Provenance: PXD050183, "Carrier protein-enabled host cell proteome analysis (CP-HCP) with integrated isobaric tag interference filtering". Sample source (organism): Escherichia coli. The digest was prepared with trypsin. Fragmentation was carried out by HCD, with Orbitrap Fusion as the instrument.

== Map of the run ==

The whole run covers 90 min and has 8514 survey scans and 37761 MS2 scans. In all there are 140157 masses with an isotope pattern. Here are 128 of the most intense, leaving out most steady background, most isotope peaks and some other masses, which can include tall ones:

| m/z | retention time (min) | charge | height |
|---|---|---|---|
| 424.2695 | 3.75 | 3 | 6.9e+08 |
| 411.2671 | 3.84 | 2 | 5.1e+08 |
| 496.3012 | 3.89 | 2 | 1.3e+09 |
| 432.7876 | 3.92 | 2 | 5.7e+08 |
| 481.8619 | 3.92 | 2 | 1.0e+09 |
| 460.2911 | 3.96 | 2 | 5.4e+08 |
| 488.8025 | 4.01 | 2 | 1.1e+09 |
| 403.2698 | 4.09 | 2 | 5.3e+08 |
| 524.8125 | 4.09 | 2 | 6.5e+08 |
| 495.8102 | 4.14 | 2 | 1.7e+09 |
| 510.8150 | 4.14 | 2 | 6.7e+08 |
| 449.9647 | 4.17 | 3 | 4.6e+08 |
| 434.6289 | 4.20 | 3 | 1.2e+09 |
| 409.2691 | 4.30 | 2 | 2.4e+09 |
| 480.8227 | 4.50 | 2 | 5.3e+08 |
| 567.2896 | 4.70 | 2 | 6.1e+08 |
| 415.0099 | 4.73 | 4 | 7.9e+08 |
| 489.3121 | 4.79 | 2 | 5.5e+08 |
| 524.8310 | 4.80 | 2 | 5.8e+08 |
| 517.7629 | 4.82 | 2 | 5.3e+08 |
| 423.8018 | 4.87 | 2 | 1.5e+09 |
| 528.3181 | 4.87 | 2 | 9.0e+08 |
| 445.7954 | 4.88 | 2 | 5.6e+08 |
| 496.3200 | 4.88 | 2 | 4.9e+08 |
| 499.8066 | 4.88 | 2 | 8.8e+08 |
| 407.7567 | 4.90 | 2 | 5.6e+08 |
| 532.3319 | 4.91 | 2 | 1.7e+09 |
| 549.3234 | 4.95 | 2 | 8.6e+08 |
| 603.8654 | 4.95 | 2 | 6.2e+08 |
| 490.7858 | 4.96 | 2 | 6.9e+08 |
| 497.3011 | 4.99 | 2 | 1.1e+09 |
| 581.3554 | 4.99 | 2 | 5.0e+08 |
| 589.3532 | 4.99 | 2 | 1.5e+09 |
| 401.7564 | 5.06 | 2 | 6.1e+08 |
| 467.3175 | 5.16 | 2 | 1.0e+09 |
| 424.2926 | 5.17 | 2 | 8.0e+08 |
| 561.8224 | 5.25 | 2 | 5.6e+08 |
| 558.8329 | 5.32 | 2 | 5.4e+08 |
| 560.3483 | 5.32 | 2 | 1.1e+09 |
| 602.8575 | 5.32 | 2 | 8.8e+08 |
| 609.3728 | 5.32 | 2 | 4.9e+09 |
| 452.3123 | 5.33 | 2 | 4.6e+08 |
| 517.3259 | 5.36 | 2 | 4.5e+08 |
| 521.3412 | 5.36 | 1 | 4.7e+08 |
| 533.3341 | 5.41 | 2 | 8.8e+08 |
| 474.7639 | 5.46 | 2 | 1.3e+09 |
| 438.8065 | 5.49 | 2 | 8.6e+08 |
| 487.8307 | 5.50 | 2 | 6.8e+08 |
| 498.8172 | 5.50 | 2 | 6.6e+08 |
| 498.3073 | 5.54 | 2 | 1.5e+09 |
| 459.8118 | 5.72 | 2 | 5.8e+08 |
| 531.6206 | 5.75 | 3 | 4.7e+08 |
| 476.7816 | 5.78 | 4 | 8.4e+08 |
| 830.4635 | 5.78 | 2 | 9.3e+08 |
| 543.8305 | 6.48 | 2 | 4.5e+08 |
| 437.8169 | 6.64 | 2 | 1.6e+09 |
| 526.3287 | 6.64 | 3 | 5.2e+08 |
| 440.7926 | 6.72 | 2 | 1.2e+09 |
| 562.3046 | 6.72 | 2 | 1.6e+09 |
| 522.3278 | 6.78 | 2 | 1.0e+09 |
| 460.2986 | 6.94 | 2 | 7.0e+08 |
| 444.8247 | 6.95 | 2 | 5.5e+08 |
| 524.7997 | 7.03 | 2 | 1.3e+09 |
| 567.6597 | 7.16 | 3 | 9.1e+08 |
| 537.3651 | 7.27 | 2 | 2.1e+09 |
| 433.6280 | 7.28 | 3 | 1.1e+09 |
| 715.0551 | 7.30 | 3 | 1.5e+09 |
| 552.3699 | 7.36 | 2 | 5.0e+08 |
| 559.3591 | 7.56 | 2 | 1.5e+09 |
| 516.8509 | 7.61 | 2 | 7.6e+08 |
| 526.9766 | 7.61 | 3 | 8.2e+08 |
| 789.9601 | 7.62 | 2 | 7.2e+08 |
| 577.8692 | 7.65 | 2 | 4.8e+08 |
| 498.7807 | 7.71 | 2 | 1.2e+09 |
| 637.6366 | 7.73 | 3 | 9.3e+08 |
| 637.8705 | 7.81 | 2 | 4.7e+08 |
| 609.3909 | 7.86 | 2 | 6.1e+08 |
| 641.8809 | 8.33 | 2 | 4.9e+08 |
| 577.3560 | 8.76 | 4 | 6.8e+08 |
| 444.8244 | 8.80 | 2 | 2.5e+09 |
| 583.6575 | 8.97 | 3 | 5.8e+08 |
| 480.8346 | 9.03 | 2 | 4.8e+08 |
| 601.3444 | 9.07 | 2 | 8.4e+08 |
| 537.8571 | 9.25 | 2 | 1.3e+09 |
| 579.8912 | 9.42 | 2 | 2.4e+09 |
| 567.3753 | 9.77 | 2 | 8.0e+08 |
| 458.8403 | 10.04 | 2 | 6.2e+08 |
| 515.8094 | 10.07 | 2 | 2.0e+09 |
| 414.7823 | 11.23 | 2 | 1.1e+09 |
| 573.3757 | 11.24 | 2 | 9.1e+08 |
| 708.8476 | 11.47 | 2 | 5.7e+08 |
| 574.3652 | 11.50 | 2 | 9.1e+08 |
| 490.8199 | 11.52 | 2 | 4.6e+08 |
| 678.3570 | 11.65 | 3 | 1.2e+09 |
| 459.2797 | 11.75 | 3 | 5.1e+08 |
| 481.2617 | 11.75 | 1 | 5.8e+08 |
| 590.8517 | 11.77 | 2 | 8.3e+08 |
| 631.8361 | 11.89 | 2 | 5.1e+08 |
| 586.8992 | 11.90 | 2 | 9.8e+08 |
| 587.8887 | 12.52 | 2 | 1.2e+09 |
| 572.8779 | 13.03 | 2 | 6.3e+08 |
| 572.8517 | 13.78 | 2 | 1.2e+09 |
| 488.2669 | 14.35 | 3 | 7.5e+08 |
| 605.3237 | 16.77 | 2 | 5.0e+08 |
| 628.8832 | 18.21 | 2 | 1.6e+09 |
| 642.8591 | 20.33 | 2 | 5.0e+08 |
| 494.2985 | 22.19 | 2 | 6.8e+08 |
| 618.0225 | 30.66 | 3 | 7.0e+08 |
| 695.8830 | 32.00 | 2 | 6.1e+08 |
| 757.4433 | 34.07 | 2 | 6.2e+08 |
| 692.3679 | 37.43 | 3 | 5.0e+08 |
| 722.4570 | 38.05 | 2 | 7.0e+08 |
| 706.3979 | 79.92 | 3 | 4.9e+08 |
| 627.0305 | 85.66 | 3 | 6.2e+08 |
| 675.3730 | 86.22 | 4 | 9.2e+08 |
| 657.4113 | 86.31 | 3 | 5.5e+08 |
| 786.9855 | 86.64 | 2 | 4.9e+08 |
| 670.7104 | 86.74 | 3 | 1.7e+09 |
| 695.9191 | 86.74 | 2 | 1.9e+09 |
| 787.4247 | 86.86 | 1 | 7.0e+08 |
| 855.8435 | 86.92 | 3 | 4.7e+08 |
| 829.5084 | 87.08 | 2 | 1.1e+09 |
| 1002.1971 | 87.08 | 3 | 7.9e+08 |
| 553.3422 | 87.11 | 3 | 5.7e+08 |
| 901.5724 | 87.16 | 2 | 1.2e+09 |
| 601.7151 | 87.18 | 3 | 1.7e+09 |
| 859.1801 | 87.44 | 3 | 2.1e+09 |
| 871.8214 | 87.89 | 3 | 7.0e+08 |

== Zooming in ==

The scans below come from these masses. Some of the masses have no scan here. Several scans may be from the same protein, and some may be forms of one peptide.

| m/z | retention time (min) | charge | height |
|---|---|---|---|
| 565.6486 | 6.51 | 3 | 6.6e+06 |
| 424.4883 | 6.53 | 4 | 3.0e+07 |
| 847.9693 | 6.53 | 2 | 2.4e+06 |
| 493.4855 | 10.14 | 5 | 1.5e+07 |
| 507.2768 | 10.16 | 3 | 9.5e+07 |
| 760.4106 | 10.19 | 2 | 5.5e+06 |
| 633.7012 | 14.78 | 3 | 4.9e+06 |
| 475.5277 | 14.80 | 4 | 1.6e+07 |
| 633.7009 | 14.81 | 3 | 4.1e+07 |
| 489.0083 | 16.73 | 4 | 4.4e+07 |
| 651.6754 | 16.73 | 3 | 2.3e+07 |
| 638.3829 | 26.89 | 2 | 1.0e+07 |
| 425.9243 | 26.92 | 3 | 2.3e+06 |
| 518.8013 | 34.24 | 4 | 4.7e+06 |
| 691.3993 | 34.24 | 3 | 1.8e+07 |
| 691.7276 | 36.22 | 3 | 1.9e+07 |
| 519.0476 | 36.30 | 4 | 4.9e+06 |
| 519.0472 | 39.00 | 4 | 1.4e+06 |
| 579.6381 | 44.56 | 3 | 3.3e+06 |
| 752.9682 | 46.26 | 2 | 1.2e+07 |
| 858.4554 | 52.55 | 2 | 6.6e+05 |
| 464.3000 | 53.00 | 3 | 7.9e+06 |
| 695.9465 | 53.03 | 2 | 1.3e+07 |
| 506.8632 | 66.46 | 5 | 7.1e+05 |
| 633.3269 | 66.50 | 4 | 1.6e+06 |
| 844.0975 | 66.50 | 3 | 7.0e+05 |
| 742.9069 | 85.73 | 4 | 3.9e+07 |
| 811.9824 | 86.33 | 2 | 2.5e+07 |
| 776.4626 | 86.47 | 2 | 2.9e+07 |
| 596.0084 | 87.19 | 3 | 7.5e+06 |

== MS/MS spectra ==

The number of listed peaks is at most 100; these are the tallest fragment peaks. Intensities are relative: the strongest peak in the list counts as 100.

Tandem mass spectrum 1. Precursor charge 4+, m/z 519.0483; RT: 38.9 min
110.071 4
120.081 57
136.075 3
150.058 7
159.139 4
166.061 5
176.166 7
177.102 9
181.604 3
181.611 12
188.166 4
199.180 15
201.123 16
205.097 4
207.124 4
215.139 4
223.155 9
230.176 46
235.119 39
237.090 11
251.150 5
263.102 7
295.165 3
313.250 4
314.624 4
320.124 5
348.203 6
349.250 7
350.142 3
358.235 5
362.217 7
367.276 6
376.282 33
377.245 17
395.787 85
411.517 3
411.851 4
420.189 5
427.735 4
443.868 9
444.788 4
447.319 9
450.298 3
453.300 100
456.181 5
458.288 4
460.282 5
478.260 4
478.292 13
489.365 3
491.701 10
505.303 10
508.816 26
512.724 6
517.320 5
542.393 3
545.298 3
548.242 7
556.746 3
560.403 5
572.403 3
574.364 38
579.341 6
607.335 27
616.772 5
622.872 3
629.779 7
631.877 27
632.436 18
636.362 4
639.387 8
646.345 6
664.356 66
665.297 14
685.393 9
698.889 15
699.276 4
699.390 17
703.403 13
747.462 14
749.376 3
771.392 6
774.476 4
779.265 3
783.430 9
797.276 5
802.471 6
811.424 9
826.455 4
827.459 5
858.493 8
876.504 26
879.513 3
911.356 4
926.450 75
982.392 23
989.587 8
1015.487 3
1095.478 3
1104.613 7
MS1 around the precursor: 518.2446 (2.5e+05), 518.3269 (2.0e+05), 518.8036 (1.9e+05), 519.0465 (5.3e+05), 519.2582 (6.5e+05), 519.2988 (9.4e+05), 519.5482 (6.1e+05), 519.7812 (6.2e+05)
Sequences that fit:
* (tmt)-FTEGFDIEN(deam)GK(tmt)K(tmt) (prob. 99%)
Explained peaks: 120.08 (immonium F), 349.25 (a1), 367.28 (y2++), 376.28 (y1), 377.25 (b1), 395.79 (y3++), 444.79 (y4-NH3++), 450.30 (a2), 453.30 (y4++), 460.28 (b2-H2O), 478.29 (b2), 508.82 (y5-H2O++), 574.36 (y6++), 579.34 (a3), 607.34 (b3), 622.87 (y7-H2O++), 631.88 (y7++), 636.36 (a4), 646.35 (b4-H2O), 664.36 (b4), 783.43 (a5), 811.42 (b5), 926.45 (b6)

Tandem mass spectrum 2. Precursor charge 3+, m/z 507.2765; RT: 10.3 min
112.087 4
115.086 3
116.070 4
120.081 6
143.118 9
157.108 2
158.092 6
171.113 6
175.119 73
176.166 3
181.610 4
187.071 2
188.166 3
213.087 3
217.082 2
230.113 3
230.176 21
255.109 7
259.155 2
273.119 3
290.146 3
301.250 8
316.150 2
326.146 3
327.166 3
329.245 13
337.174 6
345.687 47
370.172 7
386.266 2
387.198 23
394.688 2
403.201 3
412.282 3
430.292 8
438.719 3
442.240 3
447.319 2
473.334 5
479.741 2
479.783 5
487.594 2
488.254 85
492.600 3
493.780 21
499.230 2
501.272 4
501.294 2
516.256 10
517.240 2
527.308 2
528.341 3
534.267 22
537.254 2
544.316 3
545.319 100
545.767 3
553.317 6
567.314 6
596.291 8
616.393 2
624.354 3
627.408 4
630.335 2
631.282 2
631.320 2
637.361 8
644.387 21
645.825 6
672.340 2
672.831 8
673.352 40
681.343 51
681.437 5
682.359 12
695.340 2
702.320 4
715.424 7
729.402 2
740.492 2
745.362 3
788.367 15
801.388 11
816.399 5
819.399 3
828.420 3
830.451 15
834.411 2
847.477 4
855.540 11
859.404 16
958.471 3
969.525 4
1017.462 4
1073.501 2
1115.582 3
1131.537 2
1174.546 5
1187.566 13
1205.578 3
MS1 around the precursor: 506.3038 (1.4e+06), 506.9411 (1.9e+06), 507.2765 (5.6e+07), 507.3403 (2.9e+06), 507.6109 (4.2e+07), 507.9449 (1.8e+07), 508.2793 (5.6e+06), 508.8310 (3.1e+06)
Sequences that fit:
* (tmt)-VTDVADRFPDR (prob. 99%)
Explained peaks: 112.09 (immonium R-NH3), 120.08 (immonium F), 143.12 (VA-CO internal), 157.11 (y1-H2O), 158.09 (y1-NH3), 171.11 (VA internal), 175.12 (y1), 187.07 (AD internal), 213.09 (PD internal), 217.08 (TD internal), 273.12 (y2-NH3), 290.15 (y2), 316.15 (TDV internal), 337.17 (y5-NH3++), 345.69 (y5++), 370.17 (y3-NH3), 387.20 (y3), 394.69 (y6-NH3++), 403.20 (y6++), 438.72 (y7++), 442.24 (VADR internal), 479.74 (y8-NH3++), 488.25 (y8++), 493.78 (b7++), 501.27 (precursor-H2O+++), 516.26 (y4-H2O), 517.24 (y4-NH3), 534.27 (y4), 537.25 (y9-NH3++), 545.77 (y9++), 567.31 (b8++), 596.29 (y10++), 644.39 (b4), 673.35 (b10++), 715.42 (b5), 788.37 (y6-NH3), 830.45 (b6), 859.40 (y7-NH3), 958.47 (y8-NH3), 969.53 (b7-NH3), 1073.50 (y9-NH3), 1174.55 (y10-NH3)

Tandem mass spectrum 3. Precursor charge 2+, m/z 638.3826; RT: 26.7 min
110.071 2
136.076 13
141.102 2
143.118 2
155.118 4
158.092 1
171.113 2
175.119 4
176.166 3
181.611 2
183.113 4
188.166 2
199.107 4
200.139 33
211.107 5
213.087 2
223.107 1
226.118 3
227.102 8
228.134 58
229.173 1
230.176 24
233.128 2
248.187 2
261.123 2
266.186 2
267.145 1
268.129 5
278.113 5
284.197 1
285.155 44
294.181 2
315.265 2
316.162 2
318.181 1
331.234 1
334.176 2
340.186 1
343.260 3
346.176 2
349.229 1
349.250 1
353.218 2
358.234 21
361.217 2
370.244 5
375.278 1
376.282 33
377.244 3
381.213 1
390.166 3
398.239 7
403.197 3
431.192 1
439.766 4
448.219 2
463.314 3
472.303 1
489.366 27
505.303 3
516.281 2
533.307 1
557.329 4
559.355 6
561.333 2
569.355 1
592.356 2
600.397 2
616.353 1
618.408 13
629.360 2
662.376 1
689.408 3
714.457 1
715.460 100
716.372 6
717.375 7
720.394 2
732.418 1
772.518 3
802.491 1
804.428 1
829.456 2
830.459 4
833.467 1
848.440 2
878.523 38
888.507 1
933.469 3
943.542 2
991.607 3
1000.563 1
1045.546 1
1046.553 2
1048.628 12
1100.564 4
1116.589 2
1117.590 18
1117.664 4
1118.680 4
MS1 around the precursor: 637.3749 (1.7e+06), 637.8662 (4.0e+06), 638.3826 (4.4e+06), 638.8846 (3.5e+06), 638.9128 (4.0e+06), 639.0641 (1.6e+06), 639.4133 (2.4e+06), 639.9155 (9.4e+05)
Sequences that fit:
* NIGIYPEIK(tmt) (prob. 99%)
Explained peaks: 136.08 (immonium Y), 143.12 (IG-CO internal), 171.11 (IG internal), 199.11 (PE-CO internal), 200.14 (a2), 211.11 (b2-NH3), 227.10 (PE internal), 228.13 (b2), 233.13 (YP-CO internal), 261.12 (YP internal), 267.15 (b3-H2O), 268.13 (b3-NH3), 284.20 (IGI internal), 285.16 (b3), 334.18 (GIY internal), 340.19 (PEI internal), 349.23 (y4-H2O++), 358.23 (y4++), 370.24 (a4), 376.28 (y1), 381.21 (b4-NH3), 390.17 (YPE internal), 398.24 (b4), 439.77 (y5++), 489.37 (y2), 600.40 (y3-H2O), 618.41 (y3), 715.46 (y4), 878.52 (y5), 991.61 (y6), 1048.63 (y7)

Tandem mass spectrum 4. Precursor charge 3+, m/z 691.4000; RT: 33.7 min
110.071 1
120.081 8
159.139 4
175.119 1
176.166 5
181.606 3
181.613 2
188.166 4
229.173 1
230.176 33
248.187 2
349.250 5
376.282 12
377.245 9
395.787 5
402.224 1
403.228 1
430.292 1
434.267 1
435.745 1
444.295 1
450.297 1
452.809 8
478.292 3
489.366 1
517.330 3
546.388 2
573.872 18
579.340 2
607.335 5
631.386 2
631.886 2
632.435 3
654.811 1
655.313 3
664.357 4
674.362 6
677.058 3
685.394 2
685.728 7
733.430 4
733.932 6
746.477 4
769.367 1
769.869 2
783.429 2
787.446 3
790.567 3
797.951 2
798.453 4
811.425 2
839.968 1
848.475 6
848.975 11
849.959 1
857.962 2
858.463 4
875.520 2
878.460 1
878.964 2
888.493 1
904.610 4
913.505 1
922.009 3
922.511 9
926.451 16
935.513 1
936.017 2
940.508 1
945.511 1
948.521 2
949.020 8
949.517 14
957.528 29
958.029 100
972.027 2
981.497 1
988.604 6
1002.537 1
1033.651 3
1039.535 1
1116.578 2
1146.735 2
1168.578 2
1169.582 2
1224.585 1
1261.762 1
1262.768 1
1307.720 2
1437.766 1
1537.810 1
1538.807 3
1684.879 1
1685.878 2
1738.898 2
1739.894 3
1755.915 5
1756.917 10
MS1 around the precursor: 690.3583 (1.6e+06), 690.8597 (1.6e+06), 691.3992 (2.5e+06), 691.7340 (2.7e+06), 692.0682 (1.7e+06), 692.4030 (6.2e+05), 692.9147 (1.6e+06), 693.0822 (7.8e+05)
Against scan 1, this peptide measures about 0.99 Da lighter. Recurring here: scan 1's b1, b2, b3, b4, b5, b6, y1 and y3++. Shifted by that mass, divided by the ion's charge: scan 1's y4++ to 452.81, y6++ to 573.87, y7++ to 631.39.
Sequences that fit:
* (tmt)-FTEGFDIENGK(tmt)K(tmt) (prob. 99%)
Explained peaks: 120.08 (immonium F), 349.25 (a1), 376.28 (y1), 377.25 (b1), 395.79 (y3++), 444.30 (y4-NH3++), 450.30 (a2), 452.81 (y4++), 478.29 (b2), 517.33 (y5++), 573.87 (y6++), 579.34 (a3), 607.34 (b3), 631.39 (y7++), 631.89 (y7++ 13C), 664.36 (b4), 685.39 (precursor-H2O+++), 685.73 (precursor-NH3+++), 733.43 (y9++), 733.93 (y9++ 13C), 783.43 (a5), 790.57 (y3), 797.95 (y10++), 811.43 (b5), 839.97 (y11-NH3++), 848.48 (y11++), 848.98 (b11++), 904.61 (y4), 926.45 (b6), 1033.65 (y5), 1039.54 (b7), 1146.74 (y6), 1168.58 (b8), 1169.58 (b8 13C), 1261.76 (y7), 1262.77 (y7 13C)

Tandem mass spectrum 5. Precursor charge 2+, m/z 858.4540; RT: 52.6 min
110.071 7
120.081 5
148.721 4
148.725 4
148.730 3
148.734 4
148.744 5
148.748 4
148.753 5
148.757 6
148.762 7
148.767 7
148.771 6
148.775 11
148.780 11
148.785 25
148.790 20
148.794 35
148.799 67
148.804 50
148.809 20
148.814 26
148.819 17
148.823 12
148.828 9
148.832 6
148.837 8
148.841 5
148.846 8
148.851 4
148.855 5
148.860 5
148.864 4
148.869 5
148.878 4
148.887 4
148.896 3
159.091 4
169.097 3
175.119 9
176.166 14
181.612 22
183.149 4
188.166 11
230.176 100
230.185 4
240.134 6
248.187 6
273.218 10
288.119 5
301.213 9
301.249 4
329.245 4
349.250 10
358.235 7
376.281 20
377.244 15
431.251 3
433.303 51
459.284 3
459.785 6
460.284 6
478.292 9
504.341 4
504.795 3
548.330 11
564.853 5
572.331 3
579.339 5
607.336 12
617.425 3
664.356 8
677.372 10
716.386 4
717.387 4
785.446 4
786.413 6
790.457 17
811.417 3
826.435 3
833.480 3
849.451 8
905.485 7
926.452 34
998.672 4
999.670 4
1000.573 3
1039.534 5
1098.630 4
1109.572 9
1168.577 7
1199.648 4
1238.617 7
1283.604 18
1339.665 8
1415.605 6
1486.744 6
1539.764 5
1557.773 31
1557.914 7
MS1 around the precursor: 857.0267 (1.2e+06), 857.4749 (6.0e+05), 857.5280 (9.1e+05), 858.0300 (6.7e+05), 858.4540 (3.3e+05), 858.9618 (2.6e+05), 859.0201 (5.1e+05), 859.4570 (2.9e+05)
Relative to scan 1, the neutral mass is about 357.27 Da lighter. Recurring here: scan 1's b1, b2, b3, b4, b5, b6 and y1.
Sequences that fit:
* (tmt)-FTEGFDIEN(deam)GK(tmt) (prob. 99%)
Explained peaks: 120.08 (immonium F), 288.12 (TEG internal), 349.25 (a1), 376.28 (y1), 377.24 (b1), 433.30 (y2), 460.28 (b2-H2O), 478.29 (b2), 548.33 (y3), 579.34 (a3), 607.34 (b3), 664.36 (b4), 677.37 (y4), 790.46 (y5), 811.42 (b5), 849.45 (precursor-H2O++), 905.49 (y6), 926.45 (b6), 1039.53 (b7), 1109.57 (y8), 1168.58 (b8), 1238.62 (y9), 1283.60 (b9), 1339.67 (y10)

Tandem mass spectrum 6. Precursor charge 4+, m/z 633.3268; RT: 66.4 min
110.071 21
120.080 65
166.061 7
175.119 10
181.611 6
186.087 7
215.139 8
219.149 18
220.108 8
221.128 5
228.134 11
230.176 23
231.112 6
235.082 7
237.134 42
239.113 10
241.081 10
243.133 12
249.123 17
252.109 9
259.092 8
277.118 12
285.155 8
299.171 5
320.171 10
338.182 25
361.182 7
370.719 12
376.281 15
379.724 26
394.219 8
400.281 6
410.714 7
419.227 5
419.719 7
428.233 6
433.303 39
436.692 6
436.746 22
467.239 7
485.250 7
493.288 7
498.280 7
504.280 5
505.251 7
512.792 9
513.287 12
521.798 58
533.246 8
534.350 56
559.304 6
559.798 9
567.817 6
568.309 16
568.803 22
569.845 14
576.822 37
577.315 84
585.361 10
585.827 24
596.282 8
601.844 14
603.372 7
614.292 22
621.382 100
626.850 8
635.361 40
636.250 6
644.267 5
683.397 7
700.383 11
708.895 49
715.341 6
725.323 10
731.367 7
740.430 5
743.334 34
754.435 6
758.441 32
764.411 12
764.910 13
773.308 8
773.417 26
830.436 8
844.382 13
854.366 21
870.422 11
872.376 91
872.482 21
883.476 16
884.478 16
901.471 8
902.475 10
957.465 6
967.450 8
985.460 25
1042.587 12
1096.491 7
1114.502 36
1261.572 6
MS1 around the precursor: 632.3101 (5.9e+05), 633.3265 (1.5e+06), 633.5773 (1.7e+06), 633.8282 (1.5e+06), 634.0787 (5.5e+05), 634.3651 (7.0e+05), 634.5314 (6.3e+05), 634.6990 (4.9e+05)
Sequences that fit:
* VHTFEEEIEFVQGLNHSTGK(tmt) (prob. 99%)
Explained peaks: 110.07 (immonium H), 120.08 (immonium F), 186.09 (QG internal), 221.13 (TF-CO internal), 228.13 (VQ internal), 231.11 (TF-H2O internal), 237.13 (b2), 239.11 (HT internal), 241.08 (EE-H2O internal), 243.13 (b4++), 249.12 (TF internal), 252.11 (NH internal), 259.09 (EE internal), 277.12 (FE internal), 285.16 (VQG internal), 299.17 (QGL internal), 320.17 (b3-H2O), 338.18 (b3), 370.72 (y5-H2O++), 376.28 (y1), 379.72 (y5++), 428.23 (y6-NH3++), 433.30 (y2), 436.69 (b7++), 436.75 (y6++), 467.24 (b4-H2O), 485.25 (b4), 493.29 (y7++), 512.79 (y8-H2O++), 513.29 (y8-NH3++), 521.80 (y8++), 534.35 (y3), 576.82 (y9-H2O++), 577.32 (y9-NH3++), 585.83 (y9++), 596.28 (b5-H2O), 603.37 (y4-H2O), 614.29 (b5), 621.38 (y4), 626.85 (y10-NH3++), 635.36 (y10++), 700.38 (y11-NH3++), 708.90 (y11++), 715.34 (a6), 725.32 (b6-H2O), 740.43 (y5-H2O), 743.33 (b6), 758.44 (y5), 764.41 (y12-H2O++), 764.91 (y12-NH3++), 773.42 (y12++), 844.38 (a7), 854.37 (b7-H2O), 872.38 (b7), 872.48 (y6), 957.47 (a8), 967.45 (b8-H2O), 985.46 (b8), 1042.59 (y8), 1096.49 (b9-H2O), 1114.50 (b9), 1261.57 (b10)

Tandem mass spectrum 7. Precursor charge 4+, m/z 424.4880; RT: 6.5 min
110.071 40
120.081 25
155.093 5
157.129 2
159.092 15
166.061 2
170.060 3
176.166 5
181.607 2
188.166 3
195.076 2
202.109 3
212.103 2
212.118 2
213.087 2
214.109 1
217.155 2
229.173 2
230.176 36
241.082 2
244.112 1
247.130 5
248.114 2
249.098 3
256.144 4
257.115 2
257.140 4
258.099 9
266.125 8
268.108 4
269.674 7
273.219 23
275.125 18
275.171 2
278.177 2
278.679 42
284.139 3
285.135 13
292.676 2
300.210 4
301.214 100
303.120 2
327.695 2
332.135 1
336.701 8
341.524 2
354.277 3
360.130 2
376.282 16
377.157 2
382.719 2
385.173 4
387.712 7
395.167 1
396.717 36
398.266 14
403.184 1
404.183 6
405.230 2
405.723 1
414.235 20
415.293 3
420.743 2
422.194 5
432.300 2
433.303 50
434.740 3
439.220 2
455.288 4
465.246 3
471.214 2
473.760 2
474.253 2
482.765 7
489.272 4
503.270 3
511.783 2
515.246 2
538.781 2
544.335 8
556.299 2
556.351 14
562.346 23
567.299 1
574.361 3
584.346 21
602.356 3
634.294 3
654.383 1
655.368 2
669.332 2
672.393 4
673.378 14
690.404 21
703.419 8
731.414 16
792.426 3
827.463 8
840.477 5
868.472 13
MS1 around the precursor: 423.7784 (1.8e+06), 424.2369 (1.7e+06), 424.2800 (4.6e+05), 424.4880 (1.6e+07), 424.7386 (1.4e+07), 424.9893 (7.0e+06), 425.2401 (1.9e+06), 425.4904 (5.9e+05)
Sequences that fit:
* (tmt)-APWFHHQEGK(tmt) (prob. 99%)
Explained peaks: 110.07 (immonium H), 120.08 (immonium F), 159.09 (immonium W), 217.16 (y2++), 247.13 (HH-CO internal), 256.14 (PW-CO internal), 257.14 (FH-CO internal), 266.13 (HQ internal), 273.22 (a1), 275.13 (HH internal), 284.14 (PW internal), 285.14 (FH internal), 301.21 (b1), 336.70 (y4-H2O++), 376.28 (y1), 377.16 (HQE-H2O internal), 395.17 (HQE internal), 398.27 (b2), 403.18 (HHQ internal), 405.23 (y5-H2O++), 405.72 (y5-NH3++), 414.24 (y5++), 415.29 (y2-H2O), 422.19 (FHH internal), 433.30 (y2), 434.74 (b5++), 471.21 (WFH internal), 473.76 (y6-H2O++), 474.25 (y6-NH3++), 482.77 (y6++), 503.27 (b6++), 544.34 (y3-H2O), 556.30 (y7++), 556.35 (a3), 562.35 (y3), 567.30 (b7++), 584.35 (b3), 672.39 (y4-H2O), 673.38 (y4-NH3), 690.40 (y4), 703.42 (a4), 731.41 (b4), 827.46 (y5), 840.48 (a5), 868.47 (b5)

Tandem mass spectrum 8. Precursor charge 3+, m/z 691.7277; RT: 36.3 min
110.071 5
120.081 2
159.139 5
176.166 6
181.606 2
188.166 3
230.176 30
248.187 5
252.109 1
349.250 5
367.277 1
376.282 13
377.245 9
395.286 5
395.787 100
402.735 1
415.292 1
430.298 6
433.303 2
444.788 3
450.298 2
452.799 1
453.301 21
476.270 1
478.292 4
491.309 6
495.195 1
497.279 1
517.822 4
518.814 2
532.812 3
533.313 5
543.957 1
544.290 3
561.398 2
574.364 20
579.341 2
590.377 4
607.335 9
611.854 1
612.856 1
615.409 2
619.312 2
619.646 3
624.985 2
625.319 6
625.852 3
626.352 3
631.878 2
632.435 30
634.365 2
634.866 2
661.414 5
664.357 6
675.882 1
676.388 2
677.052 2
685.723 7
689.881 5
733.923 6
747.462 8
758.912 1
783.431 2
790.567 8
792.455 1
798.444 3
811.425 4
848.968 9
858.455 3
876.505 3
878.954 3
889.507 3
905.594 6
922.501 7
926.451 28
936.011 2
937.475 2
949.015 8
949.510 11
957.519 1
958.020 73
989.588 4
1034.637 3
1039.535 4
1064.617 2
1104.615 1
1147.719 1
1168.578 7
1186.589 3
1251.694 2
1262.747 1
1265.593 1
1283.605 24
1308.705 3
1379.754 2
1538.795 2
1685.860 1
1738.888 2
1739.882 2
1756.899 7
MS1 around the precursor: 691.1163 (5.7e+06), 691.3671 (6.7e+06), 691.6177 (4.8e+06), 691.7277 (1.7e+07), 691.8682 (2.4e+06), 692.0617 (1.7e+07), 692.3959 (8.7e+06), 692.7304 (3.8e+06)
The same neutral mass as scan 1, at another charge, but 3 min earlier. Recurring here: scan 1's b5, b6, y1, y2++, y3++, y4++, y6++ and y7++.
Sequences that fit:
* (tmt)-FTEGFDIEN(deam)GK(tmt)K(tmt) (prob. 99%)
Explained peaks: 120.08 (immonium F), 349.25 (a1), 367.28 (y2++), 376.28 (y1), 377.25 (b1), 395.79 (y3++), 415.29 (GK(tmt) internal), 444.79 (y4-NH3++), 450.30 (a2), 453.30 (y4++), 478.29 (b2), 517.82 (y5++), 574.36 (y6++), 579.34 (a3), 607.34 (b3), 631.88 (y7++), 664.36 (b4), 685.72 (precursor-H2O+++), 733.92 (y9++), 783.43 (a5), 790.57 (y3), 798.44 (y10++), 811.43 (b5), 848.97 (y11++), 905.59 (y4), 926.45 (b6), 1034.64 (y5), 1039.54 (b7), 1147.72 (y6), 1168.58 (b8), 1262.75 (y7), 1265.59 (b9-H2O), 1283.61 (b9)

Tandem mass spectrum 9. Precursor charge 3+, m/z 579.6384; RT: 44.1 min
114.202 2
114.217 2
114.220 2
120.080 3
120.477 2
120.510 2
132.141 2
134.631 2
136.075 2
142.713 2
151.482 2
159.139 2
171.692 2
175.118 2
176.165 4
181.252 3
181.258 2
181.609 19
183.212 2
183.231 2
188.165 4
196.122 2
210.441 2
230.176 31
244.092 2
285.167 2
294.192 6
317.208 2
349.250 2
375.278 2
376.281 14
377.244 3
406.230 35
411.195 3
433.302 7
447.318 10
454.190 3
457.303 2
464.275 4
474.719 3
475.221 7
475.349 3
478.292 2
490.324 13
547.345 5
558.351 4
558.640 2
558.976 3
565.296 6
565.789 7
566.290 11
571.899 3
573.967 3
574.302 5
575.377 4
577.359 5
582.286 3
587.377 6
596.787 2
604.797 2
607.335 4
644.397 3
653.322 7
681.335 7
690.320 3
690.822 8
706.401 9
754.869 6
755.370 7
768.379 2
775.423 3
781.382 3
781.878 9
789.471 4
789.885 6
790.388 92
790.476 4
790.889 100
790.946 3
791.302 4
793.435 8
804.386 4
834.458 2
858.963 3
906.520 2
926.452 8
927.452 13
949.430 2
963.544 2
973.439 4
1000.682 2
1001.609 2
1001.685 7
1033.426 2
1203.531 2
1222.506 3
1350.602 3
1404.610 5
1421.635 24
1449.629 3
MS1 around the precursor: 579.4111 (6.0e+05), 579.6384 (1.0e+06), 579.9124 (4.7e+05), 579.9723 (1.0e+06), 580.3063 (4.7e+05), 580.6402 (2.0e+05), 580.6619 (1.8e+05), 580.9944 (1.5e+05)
Compared with scan 5, the neutral mass is about 21.00 Da heavier. Recurring here: that scan's b1, b2, b3, b6, y1 and y2.
Sequences that fit:
* (tmt)-FTEGFDIENGK(tmt) with a sodium ion in place of a proton (+21.982 Da); the site is not settled (prob. 90%)
Explained peaks: 120.08 (immonium F), 349.25 (a1), 376.28 (y1), 377.24 (b1), 406.23 (y5++), 433.30 (y2), 478.29 (b2), 547.35 (y3), 565.79 (y8++), 573.97 (precursor-NH3+++), 574.30 (precursor-NH3+++ 13C), 607.34 (b3), 681.34 (y4-NH3), 793.44 (y5-H2O), 926.45 (b6)

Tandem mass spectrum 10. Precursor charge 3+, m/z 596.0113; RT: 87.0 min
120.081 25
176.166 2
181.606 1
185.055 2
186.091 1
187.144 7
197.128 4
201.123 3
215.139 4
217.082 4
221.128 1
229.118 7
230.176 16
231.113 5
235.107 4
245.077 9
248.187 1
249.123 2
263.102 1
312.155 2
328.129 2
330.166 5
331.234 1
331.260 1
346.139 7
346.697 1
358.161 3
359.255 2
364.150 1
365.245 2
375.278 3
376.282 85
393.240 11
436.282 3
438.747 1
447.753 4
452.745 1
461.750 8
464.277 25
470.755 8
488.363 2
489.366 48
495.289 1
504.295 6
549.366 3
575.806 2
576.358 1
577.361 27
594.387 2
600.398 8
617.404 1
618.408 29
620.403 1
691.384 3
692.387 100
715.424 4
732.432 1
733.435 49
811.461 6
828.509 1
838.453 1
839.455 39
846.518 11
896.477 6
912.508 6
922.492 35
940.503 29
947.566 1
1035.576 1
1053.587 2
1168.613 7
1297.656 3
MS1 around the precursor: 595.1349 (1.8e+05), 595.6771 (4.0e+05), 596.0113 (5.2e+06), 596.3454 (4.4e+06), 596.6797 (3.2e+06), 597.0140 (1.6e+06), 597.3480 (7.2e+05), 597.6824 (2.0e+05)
Sequences that fit:
* (tmt)-YAIDFTLDEIK(tmt) (prob. 99%)
Explained peaks: 120.08 (immonium F), 187.14 (TL-CO internal), 197.13 (TL-H2O internal), 201.12 (ID-CO internal), 215.14 (TL internal), 217.08 (DE-CO internal), 221.13 (FT-CO internal), 229.12 (ID internal), 231.11 (FT-H2O internal), 235.11 (DF-CO internal), 245.08 (DE internal), 249.12 (FT internal), 263.10 (DF internal), 312.16 (TLD-H2O internal), 330.17 (TLD internal), 346.14 (DFT-H2O internal), 358.16 (LDE internal), 359.26 (y1-NH3), 364.15 (DFT internal), 365.25 (a1), 376.28 (y1), 393.24 (b1), 436.28 (a2), 464.28 (b2), 489.37 (y2), 549.37 (a3), 577.36 (b3), 600.40 (y3-H2O), 618.41 (y3), 692.39 (b4), 715.42 (y4-H2O), 733.44 (y4), 811.46 (a5), 828.51 (y5-H2O), 839.46 (b5), 846.52 (y5), 912.51 (a6), 922.49 (b6-H2O), 940.50 (b6), 947.57 (y6), 1035.58 (b7-H2O), 1053.59 (b7), 1168.61 (b8), 1297.66 (b9)

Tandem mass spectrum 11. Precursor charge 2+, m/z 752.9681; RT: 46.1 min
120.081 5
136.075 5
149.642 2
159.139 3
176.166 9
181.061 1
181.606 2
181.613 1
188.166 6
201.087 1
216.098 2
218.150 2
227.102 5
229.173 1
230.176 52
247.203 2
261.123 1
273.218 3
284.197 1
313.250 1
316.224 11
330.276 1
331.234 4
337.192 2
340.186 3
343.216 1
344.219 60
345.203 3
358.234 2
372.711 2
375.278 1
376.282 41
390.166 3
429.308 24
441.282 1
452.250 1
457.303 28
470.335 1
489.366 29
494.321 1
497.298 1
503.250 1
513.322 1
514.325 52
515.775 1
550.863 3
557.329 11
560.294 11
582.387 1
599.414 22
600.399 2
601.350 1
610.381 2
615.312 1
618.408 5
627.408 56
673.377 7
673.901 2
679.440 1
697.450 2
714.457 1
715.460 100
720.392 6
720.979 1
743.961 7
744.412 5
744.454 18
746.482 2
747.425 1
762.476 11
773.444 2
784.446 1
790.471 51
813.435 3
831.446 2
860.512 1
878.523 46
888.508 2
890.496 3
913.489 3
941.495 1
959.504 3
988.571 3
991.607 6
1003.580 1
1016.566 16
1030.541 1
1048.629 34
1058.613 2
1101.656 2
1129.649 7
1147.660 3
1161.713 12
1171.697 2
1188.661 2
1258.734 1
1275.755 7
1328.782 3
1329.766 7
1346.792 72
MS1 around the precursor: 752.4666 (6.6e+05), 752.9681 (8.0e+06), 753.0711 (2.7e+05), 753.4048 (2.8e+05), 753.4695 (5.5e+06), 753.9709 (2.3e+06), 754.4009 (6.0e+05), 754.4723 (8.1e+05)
Relative to scan 3, the neutral mass is about 229.17 Da heavier. Shared peaks include scan 3's y1, y2, y3, y4, y4++, y5, y6 and y7. Moved by the same mass: that scan's b2 to 457.30, b3 to 514.33, b4 to 627.41.
Sequences that fit:
* (tmt)-NIGIYPEIK(tmt) (prob. 99%)
Explained peaks: 136.08 (immonium Y), 227.10 (PE internal), 261.12 (YP internal), 284.20 (IGI internal), 316.22 (a1), 340.19 (PEI internal), 344.22 (b1), 358.23 (y4++), 376.28 (y1), 390.17 (YPE internal), 429.31 (a2), 457.30 (b2), 489.37 (y2), 497.30 (b3-NH3), 514.33 (b3), 599.41 (a4), 600.40 (y3-H2O), 610.38 (b4-NH3), 618.41 (y3), 627.41 (b4), 697.45 (y4-H2O), 715.46 (y4), 743.96 (precursor-H2O++), 744.45 (precursor-NH3++), 762.48 (a5), 773.44 (b5-NH3), 790.47 (b5), 860.51 (y5-H2O), 878.52 (y5), 988.57 (a7), 991.61 (y6), 1016.57 (b7), 1048.63 (y7), 1101.66 (a8), 1129.65 (b8), 1161.71 (y8)

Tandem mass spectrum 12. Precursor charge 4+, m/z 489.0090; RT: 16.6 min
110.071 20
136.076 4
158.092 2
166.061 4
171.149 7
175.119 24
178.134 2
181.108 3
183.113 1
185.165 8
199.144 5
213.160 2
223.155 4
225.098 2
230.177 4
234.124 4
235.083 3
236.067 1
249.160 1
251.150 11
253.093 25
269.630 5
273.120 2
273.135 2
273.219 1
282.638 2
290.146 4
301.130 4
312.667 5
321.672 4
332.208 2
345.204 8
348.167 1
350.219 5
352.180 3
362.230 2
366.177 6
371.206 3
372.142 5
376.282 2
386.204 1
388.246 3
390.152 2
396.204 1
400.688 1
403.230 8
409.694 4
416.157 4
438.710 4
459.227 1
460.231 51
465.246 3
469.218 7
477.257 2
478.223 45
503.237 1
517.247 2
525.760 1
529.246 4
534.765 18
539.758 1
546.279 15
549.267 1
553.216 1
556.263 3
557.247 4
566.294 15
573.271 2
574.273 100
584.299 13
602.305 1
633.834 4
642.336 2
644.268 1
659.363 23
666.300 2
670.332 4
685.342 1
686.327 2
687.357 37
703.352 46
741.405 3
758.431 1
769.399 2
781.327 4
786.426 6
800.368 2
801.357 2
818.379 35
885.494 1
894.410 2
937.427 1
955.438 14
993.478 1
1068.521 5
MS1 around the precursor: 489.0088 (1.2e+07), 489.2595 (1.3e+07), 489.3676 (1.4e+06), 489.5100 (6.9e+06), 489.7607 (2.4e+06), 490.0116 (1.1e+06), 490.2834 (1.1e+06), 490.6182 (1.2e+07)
Sequences that fit:
* (tmt)-DDNLVVLHDHYLDR (prob. 99%)
Explained peaks: 110.07 (immonium H), 136.08 (immonium Y), 158.09 (y1-NH3), 171.15 (VV-CO internal), 175.12 (y1), 185.17 (LV-CO internal), 199.14 (VV internal), 213.16 (LV internal), 223.16 (LH-CO internal), 225.10 (HD-CO internal), 251.15 (LH internal), 253.09 (HD internal), 273.12 (y2-NH3), 273.14 (HY-CO internal), 290.15 (y2), 301.13 (HY internal), 350.22 (VLH internal), 352.18 (y5++), 366.18 (LHD internal), 386.20 (y3-NH3), 390.15 (HDH internal), 400.69 (y6-H2O++), 403.23 (y3), 409.69 (y6++), 416.16 (DHY internal), 465.25 (VLHD internal), 469.22 (y7-H2O++), 478.22 (y7++), 503.24 (LHDH internal), 525.76 (y8-H2O++), 534.77 (y8++), 549.27 (y4-NH3), 553.22 (HDHY internal), 566.29 (y4), 574.27 (b3), 584.30 (y9++), 633.83 (y10++), 670.33 (b4-NH3), 685.34 (y5-H2O), 686.33 (y5-NH3), 687.36 (b4), 703.35 (y5), 769.40 (b5-NH3), 786.43 (b5), 800.37 (y6-H2O), 801.36 (y6-NH3), 818.38 (y6), 885.49 (b6), 937.43 (y7-H2O), 955.44 (y7), 1068.52 (y8)

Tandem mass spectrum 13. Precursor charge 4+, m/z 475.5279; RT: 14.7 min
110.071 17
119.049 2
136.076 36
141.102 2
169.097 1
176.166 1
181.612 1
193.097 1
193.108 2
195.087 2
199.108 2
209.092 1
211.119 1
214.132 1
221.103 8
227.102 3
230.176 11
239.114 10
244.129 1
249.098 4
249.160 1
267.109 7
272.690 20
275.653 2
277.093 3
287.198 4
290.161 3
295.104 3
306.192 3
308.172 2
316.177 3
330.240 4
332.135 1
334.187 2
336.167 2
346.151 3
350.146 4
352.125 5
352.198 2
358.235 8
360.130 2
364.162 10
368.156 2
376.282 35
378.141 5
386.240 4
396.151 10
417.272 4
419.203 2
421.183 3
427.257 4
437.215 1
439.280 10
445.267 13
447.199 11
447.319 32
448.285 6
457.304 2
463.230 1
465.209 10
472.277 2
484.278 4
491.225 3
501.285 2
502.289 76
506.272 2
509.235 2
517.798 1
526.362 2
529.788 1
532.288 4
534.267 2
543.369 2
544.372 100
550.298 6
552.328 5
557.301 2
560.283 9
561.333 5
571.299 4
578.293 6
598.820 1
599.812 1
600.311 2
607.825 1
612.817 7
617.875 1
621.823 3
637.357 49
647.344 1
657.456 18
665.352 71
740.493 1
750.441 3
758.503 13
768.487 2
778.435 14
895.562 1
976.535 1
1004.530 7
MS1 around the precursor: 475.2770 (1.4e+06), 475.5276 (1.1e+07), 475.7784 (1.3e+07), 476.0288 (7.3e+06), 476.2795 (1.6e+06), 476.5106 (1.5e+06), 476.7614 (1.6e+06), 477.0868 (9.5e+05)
Sequences that fit:
* (tmt)-GASGYLPEHTLPAK(tmt) (prob. 99%)
Explained peaks: 110.07 (immonium H), 136.08 (immonium Y), 141.10 (PA-CO internal), 169.10 (PA internal), 199.11 (PE-CO internal), 209.09 (PE-H2O internal), 211.12 (HT-CO internal), 221.10 (HT-H2O internal), 227.10 (PE internal), 239.11 (HT internal), 249.10 (EH-H2O internal), 267.11 (EH internal), 272.69 (y3++), 287.20 (b1), 330.24 (a2), 334.19 (HTL-H2O internal), 346.15 (PEH-H2O internal), 350.15 (EHT-H2O internal), 352.20 (HTL internal), 358.24 (b2), 364.16 (PEH internal), 368.16 (EHT internal), 376.28 (y1), 417.27 (a3), 427.26 (b3-H2O), 439.28 (y6-H2O++), 445.27 (b3), 447.32 (y2), 448.29 (y6++), 484.28 (b4-H2O), 502.29 (b4), 526.36 (y3-H2O), 544.37 (y3), 552.33 (y8-H2O++), 561.33 (y8++), 571.30 (b9++), 612.82 (b10-H2O++), 617.88 (y9++), 621.82 (b10++), 637.36 (a5), 647.34 (b5-H2O), 657.46 (y4), 665.35 (b5), 740.49 (y5-H2O), 750.44 (a6), 758.50 (y5), 778.44 (b6), 895.56 (y6), 976.54 (a8), 1004.53 (b8)

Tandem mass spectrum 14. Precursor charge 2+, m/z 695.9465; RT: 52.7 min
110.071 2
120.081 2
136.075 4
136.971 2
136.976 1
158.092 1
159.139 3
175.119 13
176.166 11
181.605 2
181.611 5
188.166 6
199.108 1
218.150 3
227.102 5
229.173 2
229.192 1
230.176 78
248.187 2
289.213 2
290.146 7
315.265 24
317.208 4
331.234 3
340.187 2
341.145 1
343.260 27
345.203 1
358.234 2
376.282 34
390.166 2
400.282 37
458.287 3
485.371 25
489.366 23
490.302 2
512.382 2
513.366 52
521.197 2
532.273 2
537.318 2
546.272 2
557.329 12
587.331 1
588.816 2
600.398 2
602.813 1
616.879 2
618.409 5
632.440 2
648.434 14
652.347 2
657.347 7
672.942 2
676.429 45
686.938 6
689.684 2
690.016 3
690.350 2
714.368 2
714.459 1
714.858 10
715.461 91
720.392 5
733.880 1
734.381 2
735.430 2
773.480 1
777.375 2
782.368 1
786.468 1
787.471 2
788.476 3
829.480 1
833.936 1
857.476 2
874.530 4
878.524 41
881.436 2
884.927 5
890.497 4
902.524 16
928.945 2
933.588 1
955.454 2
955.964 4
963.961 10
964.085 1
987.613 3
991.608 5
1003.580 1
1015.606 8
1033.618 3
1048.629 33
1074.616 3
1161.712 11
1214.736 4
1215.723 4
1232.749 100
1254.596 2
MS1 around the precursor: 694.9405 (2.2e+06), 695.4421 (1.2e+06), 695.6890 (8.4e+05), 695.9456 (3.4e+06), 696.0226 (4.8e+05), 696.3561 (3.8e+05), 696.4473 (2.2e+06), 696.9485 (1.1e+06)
Compared with scan 11, this peptide measures about 114.04 Da lighter. Recurring here: that scan's y1, y2, y3, y4, y4++, y5, y6 and y7. Shifted by that mass: that scan's b2 to 343.26 (b1 here), b3 to 400.28 (b2 here), b4 to 513.37 (b3 here), b5 to 676.43 (b4 here), b7 to 902.52 (b6 here).
Sequences that fit:
* (tmt)-IGIYPEIK(tmt) (prob. 99%)
Explained peaks: 136.08 (immonium Y), 199.11 (PE-CO internal), 227.10 (PE internal), 315.27 (a1), 340.19 (PEI internal), 343.26 (b1), 358.23 (y4++), 376.28 (y1), 400.28 (b2), 485.37 (a3), 489.37 (y2), 513.37 (b3), 600.40 (y3-H2O), 618.41 (y3), 648.43 (a4), 676.43 (b4), 686.94 (precursor-H2O++), 715.46 (y4), 773.48 (b5), 874.53 (a6), 878.52 (y5), 902.52 (b6), 987.61 (a7), 991.61 (y6), 1015.61 (b7), 1048.63 (y7)

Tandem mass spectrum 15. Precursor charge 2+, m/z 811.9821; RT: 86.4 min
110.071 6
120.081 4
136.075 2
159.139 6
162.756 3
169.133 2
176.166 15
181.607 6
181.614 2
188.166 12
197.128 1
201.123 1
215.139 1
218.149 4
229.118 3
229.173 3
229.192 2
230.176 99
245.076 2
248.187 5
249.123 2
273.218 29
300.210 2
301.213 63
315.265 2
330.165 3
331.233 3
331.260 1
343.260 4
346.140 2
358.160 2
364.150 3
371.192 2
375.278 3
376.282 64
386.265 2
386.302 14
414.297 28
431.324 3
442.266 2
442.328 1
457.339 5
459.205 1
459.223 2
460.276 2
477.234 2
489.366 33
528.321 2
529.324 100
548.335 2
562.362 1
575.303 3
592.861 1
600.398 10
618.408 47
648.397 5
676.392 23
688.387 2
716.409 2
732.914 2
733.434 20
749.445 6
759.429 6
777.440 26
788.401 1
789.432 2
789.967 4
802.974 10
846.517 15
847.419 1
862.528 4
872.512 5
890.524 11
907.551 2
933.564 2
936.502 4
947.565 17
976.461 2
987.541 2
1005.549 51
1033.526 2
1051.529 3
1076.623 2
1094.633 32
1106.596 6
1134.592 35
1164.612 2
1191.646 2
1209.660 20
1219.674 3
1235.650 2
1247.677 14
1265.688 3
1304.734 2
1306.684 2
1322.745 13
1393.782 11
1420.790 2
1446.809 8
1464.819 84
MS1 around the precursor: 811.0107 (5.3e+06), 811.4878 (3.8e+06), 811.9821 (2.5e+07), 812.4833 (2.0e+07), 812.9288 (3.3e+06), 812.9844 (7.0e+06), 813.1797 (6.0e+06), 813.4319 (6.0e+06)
Against scan 10, this peptide measures about 163.06 Da lighter. The peaks in common include scan 10's y1, y2, y3, y4, y5 and y6. Moved by the same mass: scan 10's b2 to 301.21 (b1 here), b3 to 414.30 (b2 here), b4 to 529.32 (b3 here), b5 to 676.39 (b4 here), b6 to 777.44 (b5 here).
Sequences that fit:
* (tmt)-AIDFTLDEIK(tmt) (prob. 99%)
Explained peaks: 120.08 (immonium F), 197.13 (TL-H2O internal), 201.12 (ID-CO internal), 215.14 (TL internal), 229.12 (ID internal), 245.08 (DE internal), 249.12 (FT internal), 273.22 (a1), 301.21 (b1), 330.17 (TLD internal), 346.14 (DFT-H2O internal), 358.16 (LDE internal), 364.15 (DFT internal), 376.28 (y1), 386.30 (a2), 414.30 (b2), 477.23 (IDFT internal), 489.37 (y2), 529.32 (b3), 600.40 (y3-H2O), 618.41 (y3), 648.40 (a4), 676.39 (b4), 716.41 (y4-NH3), 733.43 (y4), 749.45 (a5), 759.43 (b5-H2O), 777.44 (b5), 802.97 (precursor-H2O++), 846.52 (y5), 862.53 (a6), 872.51 (b6-H2O), 890.52 (b6), 947.57 (y6), 987.54 (b7-H2O), 1005.55 (b7), 1076.62 (y7-H2O), 1094.63 (y7), 1106.60 (a8), 1134.59 (b8), 1191.65 (y8-H2O), 1209.66 (y8), 1247.68 (b9), 1304.73 (y9-H2O), 1322.75 (y9)

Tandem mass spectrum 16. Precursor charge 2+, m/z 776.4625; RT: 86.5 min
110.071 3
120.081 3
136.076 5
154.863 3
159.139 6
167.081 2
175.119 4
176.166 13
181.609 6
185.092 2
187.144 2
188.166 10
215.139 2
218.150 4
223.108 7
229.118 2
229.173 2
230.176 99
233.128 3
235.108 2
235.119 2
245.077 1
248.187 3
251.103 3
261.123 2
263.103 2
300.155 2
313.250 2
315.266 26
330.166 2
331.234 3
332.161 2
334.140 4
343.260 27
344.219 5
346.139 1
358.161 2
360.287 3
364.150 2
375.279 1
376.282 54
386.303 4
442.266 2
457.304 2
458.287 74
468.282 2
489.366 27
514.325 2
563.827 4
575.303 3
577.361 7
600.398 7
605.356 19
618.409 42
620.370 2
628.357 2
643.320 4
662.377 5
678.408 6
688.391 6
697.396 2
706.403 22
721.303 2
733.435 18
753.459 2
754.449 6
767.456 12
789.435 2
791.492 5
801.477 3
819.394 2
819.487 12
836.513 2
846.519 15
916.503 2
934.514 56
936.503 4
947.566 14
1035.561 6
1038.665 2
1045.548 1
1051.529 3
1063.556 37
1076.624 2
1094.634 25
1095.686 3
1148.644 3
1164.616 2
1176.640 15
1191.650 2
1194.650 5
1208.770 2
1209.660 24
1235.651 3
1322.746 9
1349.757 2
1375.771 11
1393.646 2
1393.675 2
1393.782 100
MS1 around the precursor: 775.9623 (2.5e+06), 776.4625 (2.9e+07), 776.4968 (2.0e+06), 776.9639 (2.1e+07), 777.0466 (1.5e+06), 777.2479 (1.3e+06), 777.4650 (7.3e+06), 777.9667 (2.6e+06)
Against scan 15, this peptide measures about 71.04 Da lighter. The peaks in common include that scan's y1, y2, y3, y4, y5, y6, y7 and y8. Shifted by that mass: that scan's b2 to 343.26 (b1 here), b3 to 458.29 (b2 here), b4 to 605.36 (b3 here), b5 to 706.40 (b4 here), b6 to 819.49 (b5 here).
Sequences that fit:
* (tmt)-IDFTLDEIK(tmt) (prob. 99%)
Explained peaks: 120.08 (immonium F), 187.14 (TL-CO internal), 215.14 (TL internal), 229.12 (LD internal), 235.11 (DF-CO internal), 245.08 (DE internal), 263.10 (DF internal), 315.27 (a1), 330.17 (TLD internal), 343.26 (b1), 346.14 (DFT-H2O internal), 358.16 (LDE internal), 364.15 (DFT internal), 376.28 (y1), 458.29 (b2), 489.37 (y2), 577.36 (a3), 600.40 (y3-H2O), 605.36 (b3), 618.41 (y3), 678.41 (a4), 688.39 (b4-H2O), 706.40 (b4), 733.44 (y4), 767.46 (precursor-H2O++), 791.49 (a5), 801.48 (b5-H2O), 819.49 (b5), 846.52 (y5), 916.50 (b6-H2O), 934.51 (b6), 947.57 (y6), 1035.56 (a7), 1045.55 (b7-H2O), 1063.56 (b7), 1076.62 (y7-H2O), 1094.63 (y7), 1148.64 (a8), 1176.64 (b8), 1191.65 (y8-H2O), 1209.66 (y8)

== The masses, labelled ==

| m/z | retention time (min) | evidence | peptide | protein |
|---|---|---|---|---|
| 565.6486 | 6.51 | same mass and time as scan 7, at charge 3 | (tmt)-APWFHHQEGK(tmt) | glpQ |
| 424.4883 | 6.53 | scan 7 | (tmt)-APWFHHQEGK(tmt) | glpQ |
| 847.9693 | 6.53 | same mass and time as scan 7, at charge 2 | (tmt)-APWFHHQEGK(tmt) | glpQ |
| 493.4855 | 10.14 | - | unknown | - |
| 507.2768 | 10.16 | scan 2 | (tmt)-VTDVADRFPDR | glpQ |
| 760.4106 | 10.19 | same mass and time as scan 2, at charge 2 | (tmt)-VTDVADRFPDR | glpQ |
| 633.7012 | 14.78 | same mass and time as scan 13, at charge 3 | (tmt)-GASGYLPEHTLPAK(tmt) | glpQ |
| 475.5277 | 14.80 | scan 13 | (tmt)-GASGYLPEHTLPAK(tmt) | glpQ |
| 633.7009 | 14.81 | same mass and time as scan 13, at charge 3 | (tmt)-GASGYLPEHTLPAK(tmt) | glpQ |
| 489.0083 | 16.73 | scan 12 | (tmt)-DDNLVVLHDHYLDR | glpQ |
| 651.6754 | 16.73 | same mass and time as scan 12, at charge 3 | (tmt)-DDNLVVLHDHYLDR | glpQ |
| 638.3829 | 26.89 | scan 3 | NIGIYPEIK(tmt) | glpQ |
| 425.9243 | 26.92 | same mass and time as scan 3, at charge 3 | NIGIYPEIK(tmt) | glpQ |
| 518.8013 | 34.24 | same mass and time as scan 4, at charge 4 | (tmt)-FTEGFDIENGK(tmt)K(tmt) | glpQ |
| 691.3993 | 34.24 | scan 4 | (tmt)-FTEGFDIENGK(tmt)K(tmt) | glpQ |
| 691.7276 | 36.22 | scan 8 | (tmt)-FTEGFDIEN(deam)GK(tmt)K(tmt) | glpQ |
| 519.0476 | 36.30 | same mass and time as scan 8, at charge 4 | (tmt)-FTEGFDIEN(deam)GK(tmt)K(tmt) | glpQ |
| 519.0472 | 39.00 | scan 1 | (tmt)-FTEGFDIEN(deam)GK(tmt)K(tmt) | glpQ |
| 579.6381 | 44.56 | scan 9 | (tmt)-FTEGFDIENGK(tmt) with a sodium ion in place of a proton (+21.982 Da); the site is not settled | glpQ |
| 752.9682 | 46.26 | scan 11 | (tmt)-NIGIYPEIK(tmt) | glpQ |
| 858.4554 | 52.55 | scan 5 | (tmt)-FTEGFDIEN(deam)GK(tmt) | glpQ |
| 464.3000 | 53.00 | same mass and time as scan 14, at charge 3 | (tmt)-IGIYPEIK(tmt) | glpQ |
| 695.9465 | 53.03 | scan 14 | (tmt)-IGIYPEIK(tmt) | glpQ |
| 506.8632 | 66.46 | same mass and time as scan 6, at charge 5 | VHTFEEEIEFVQGLNHSTGK(tmt) | glpQ |
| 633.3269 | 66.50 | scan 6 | VHTFEEEIEFVQGLNHSTGK(tmt) | glpQ |
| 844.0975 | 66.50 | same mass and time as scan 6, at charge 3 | VHTFEEEIEFVQGLNHSTGK(tmt) | glpQ |
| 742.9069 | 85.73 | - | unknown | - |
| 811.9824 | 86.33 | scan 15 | (tmt)-AIDFTLDEIK(tmt) | glpQ |
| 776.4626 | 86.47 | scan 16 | (tmt)-IDFTLDEIK(tmt) | glpQ |
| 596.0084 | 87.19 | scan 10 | (tmt)-YAIDFTLDEIK(tmt) | glpQ |

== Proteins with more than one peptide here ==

- Scans 1, 2, 3, 4, 5, 6, 7, 8, 9, 10, 11, 12, 13, 14, 15 and 16: 12 peptides of Glycerophosphodiester phosphodiesterase, periplasmic (glpQ, P09394). These scans cover residues 38-51, 71-95, 103-113, 117-128 and 145-183 of its 358 residues.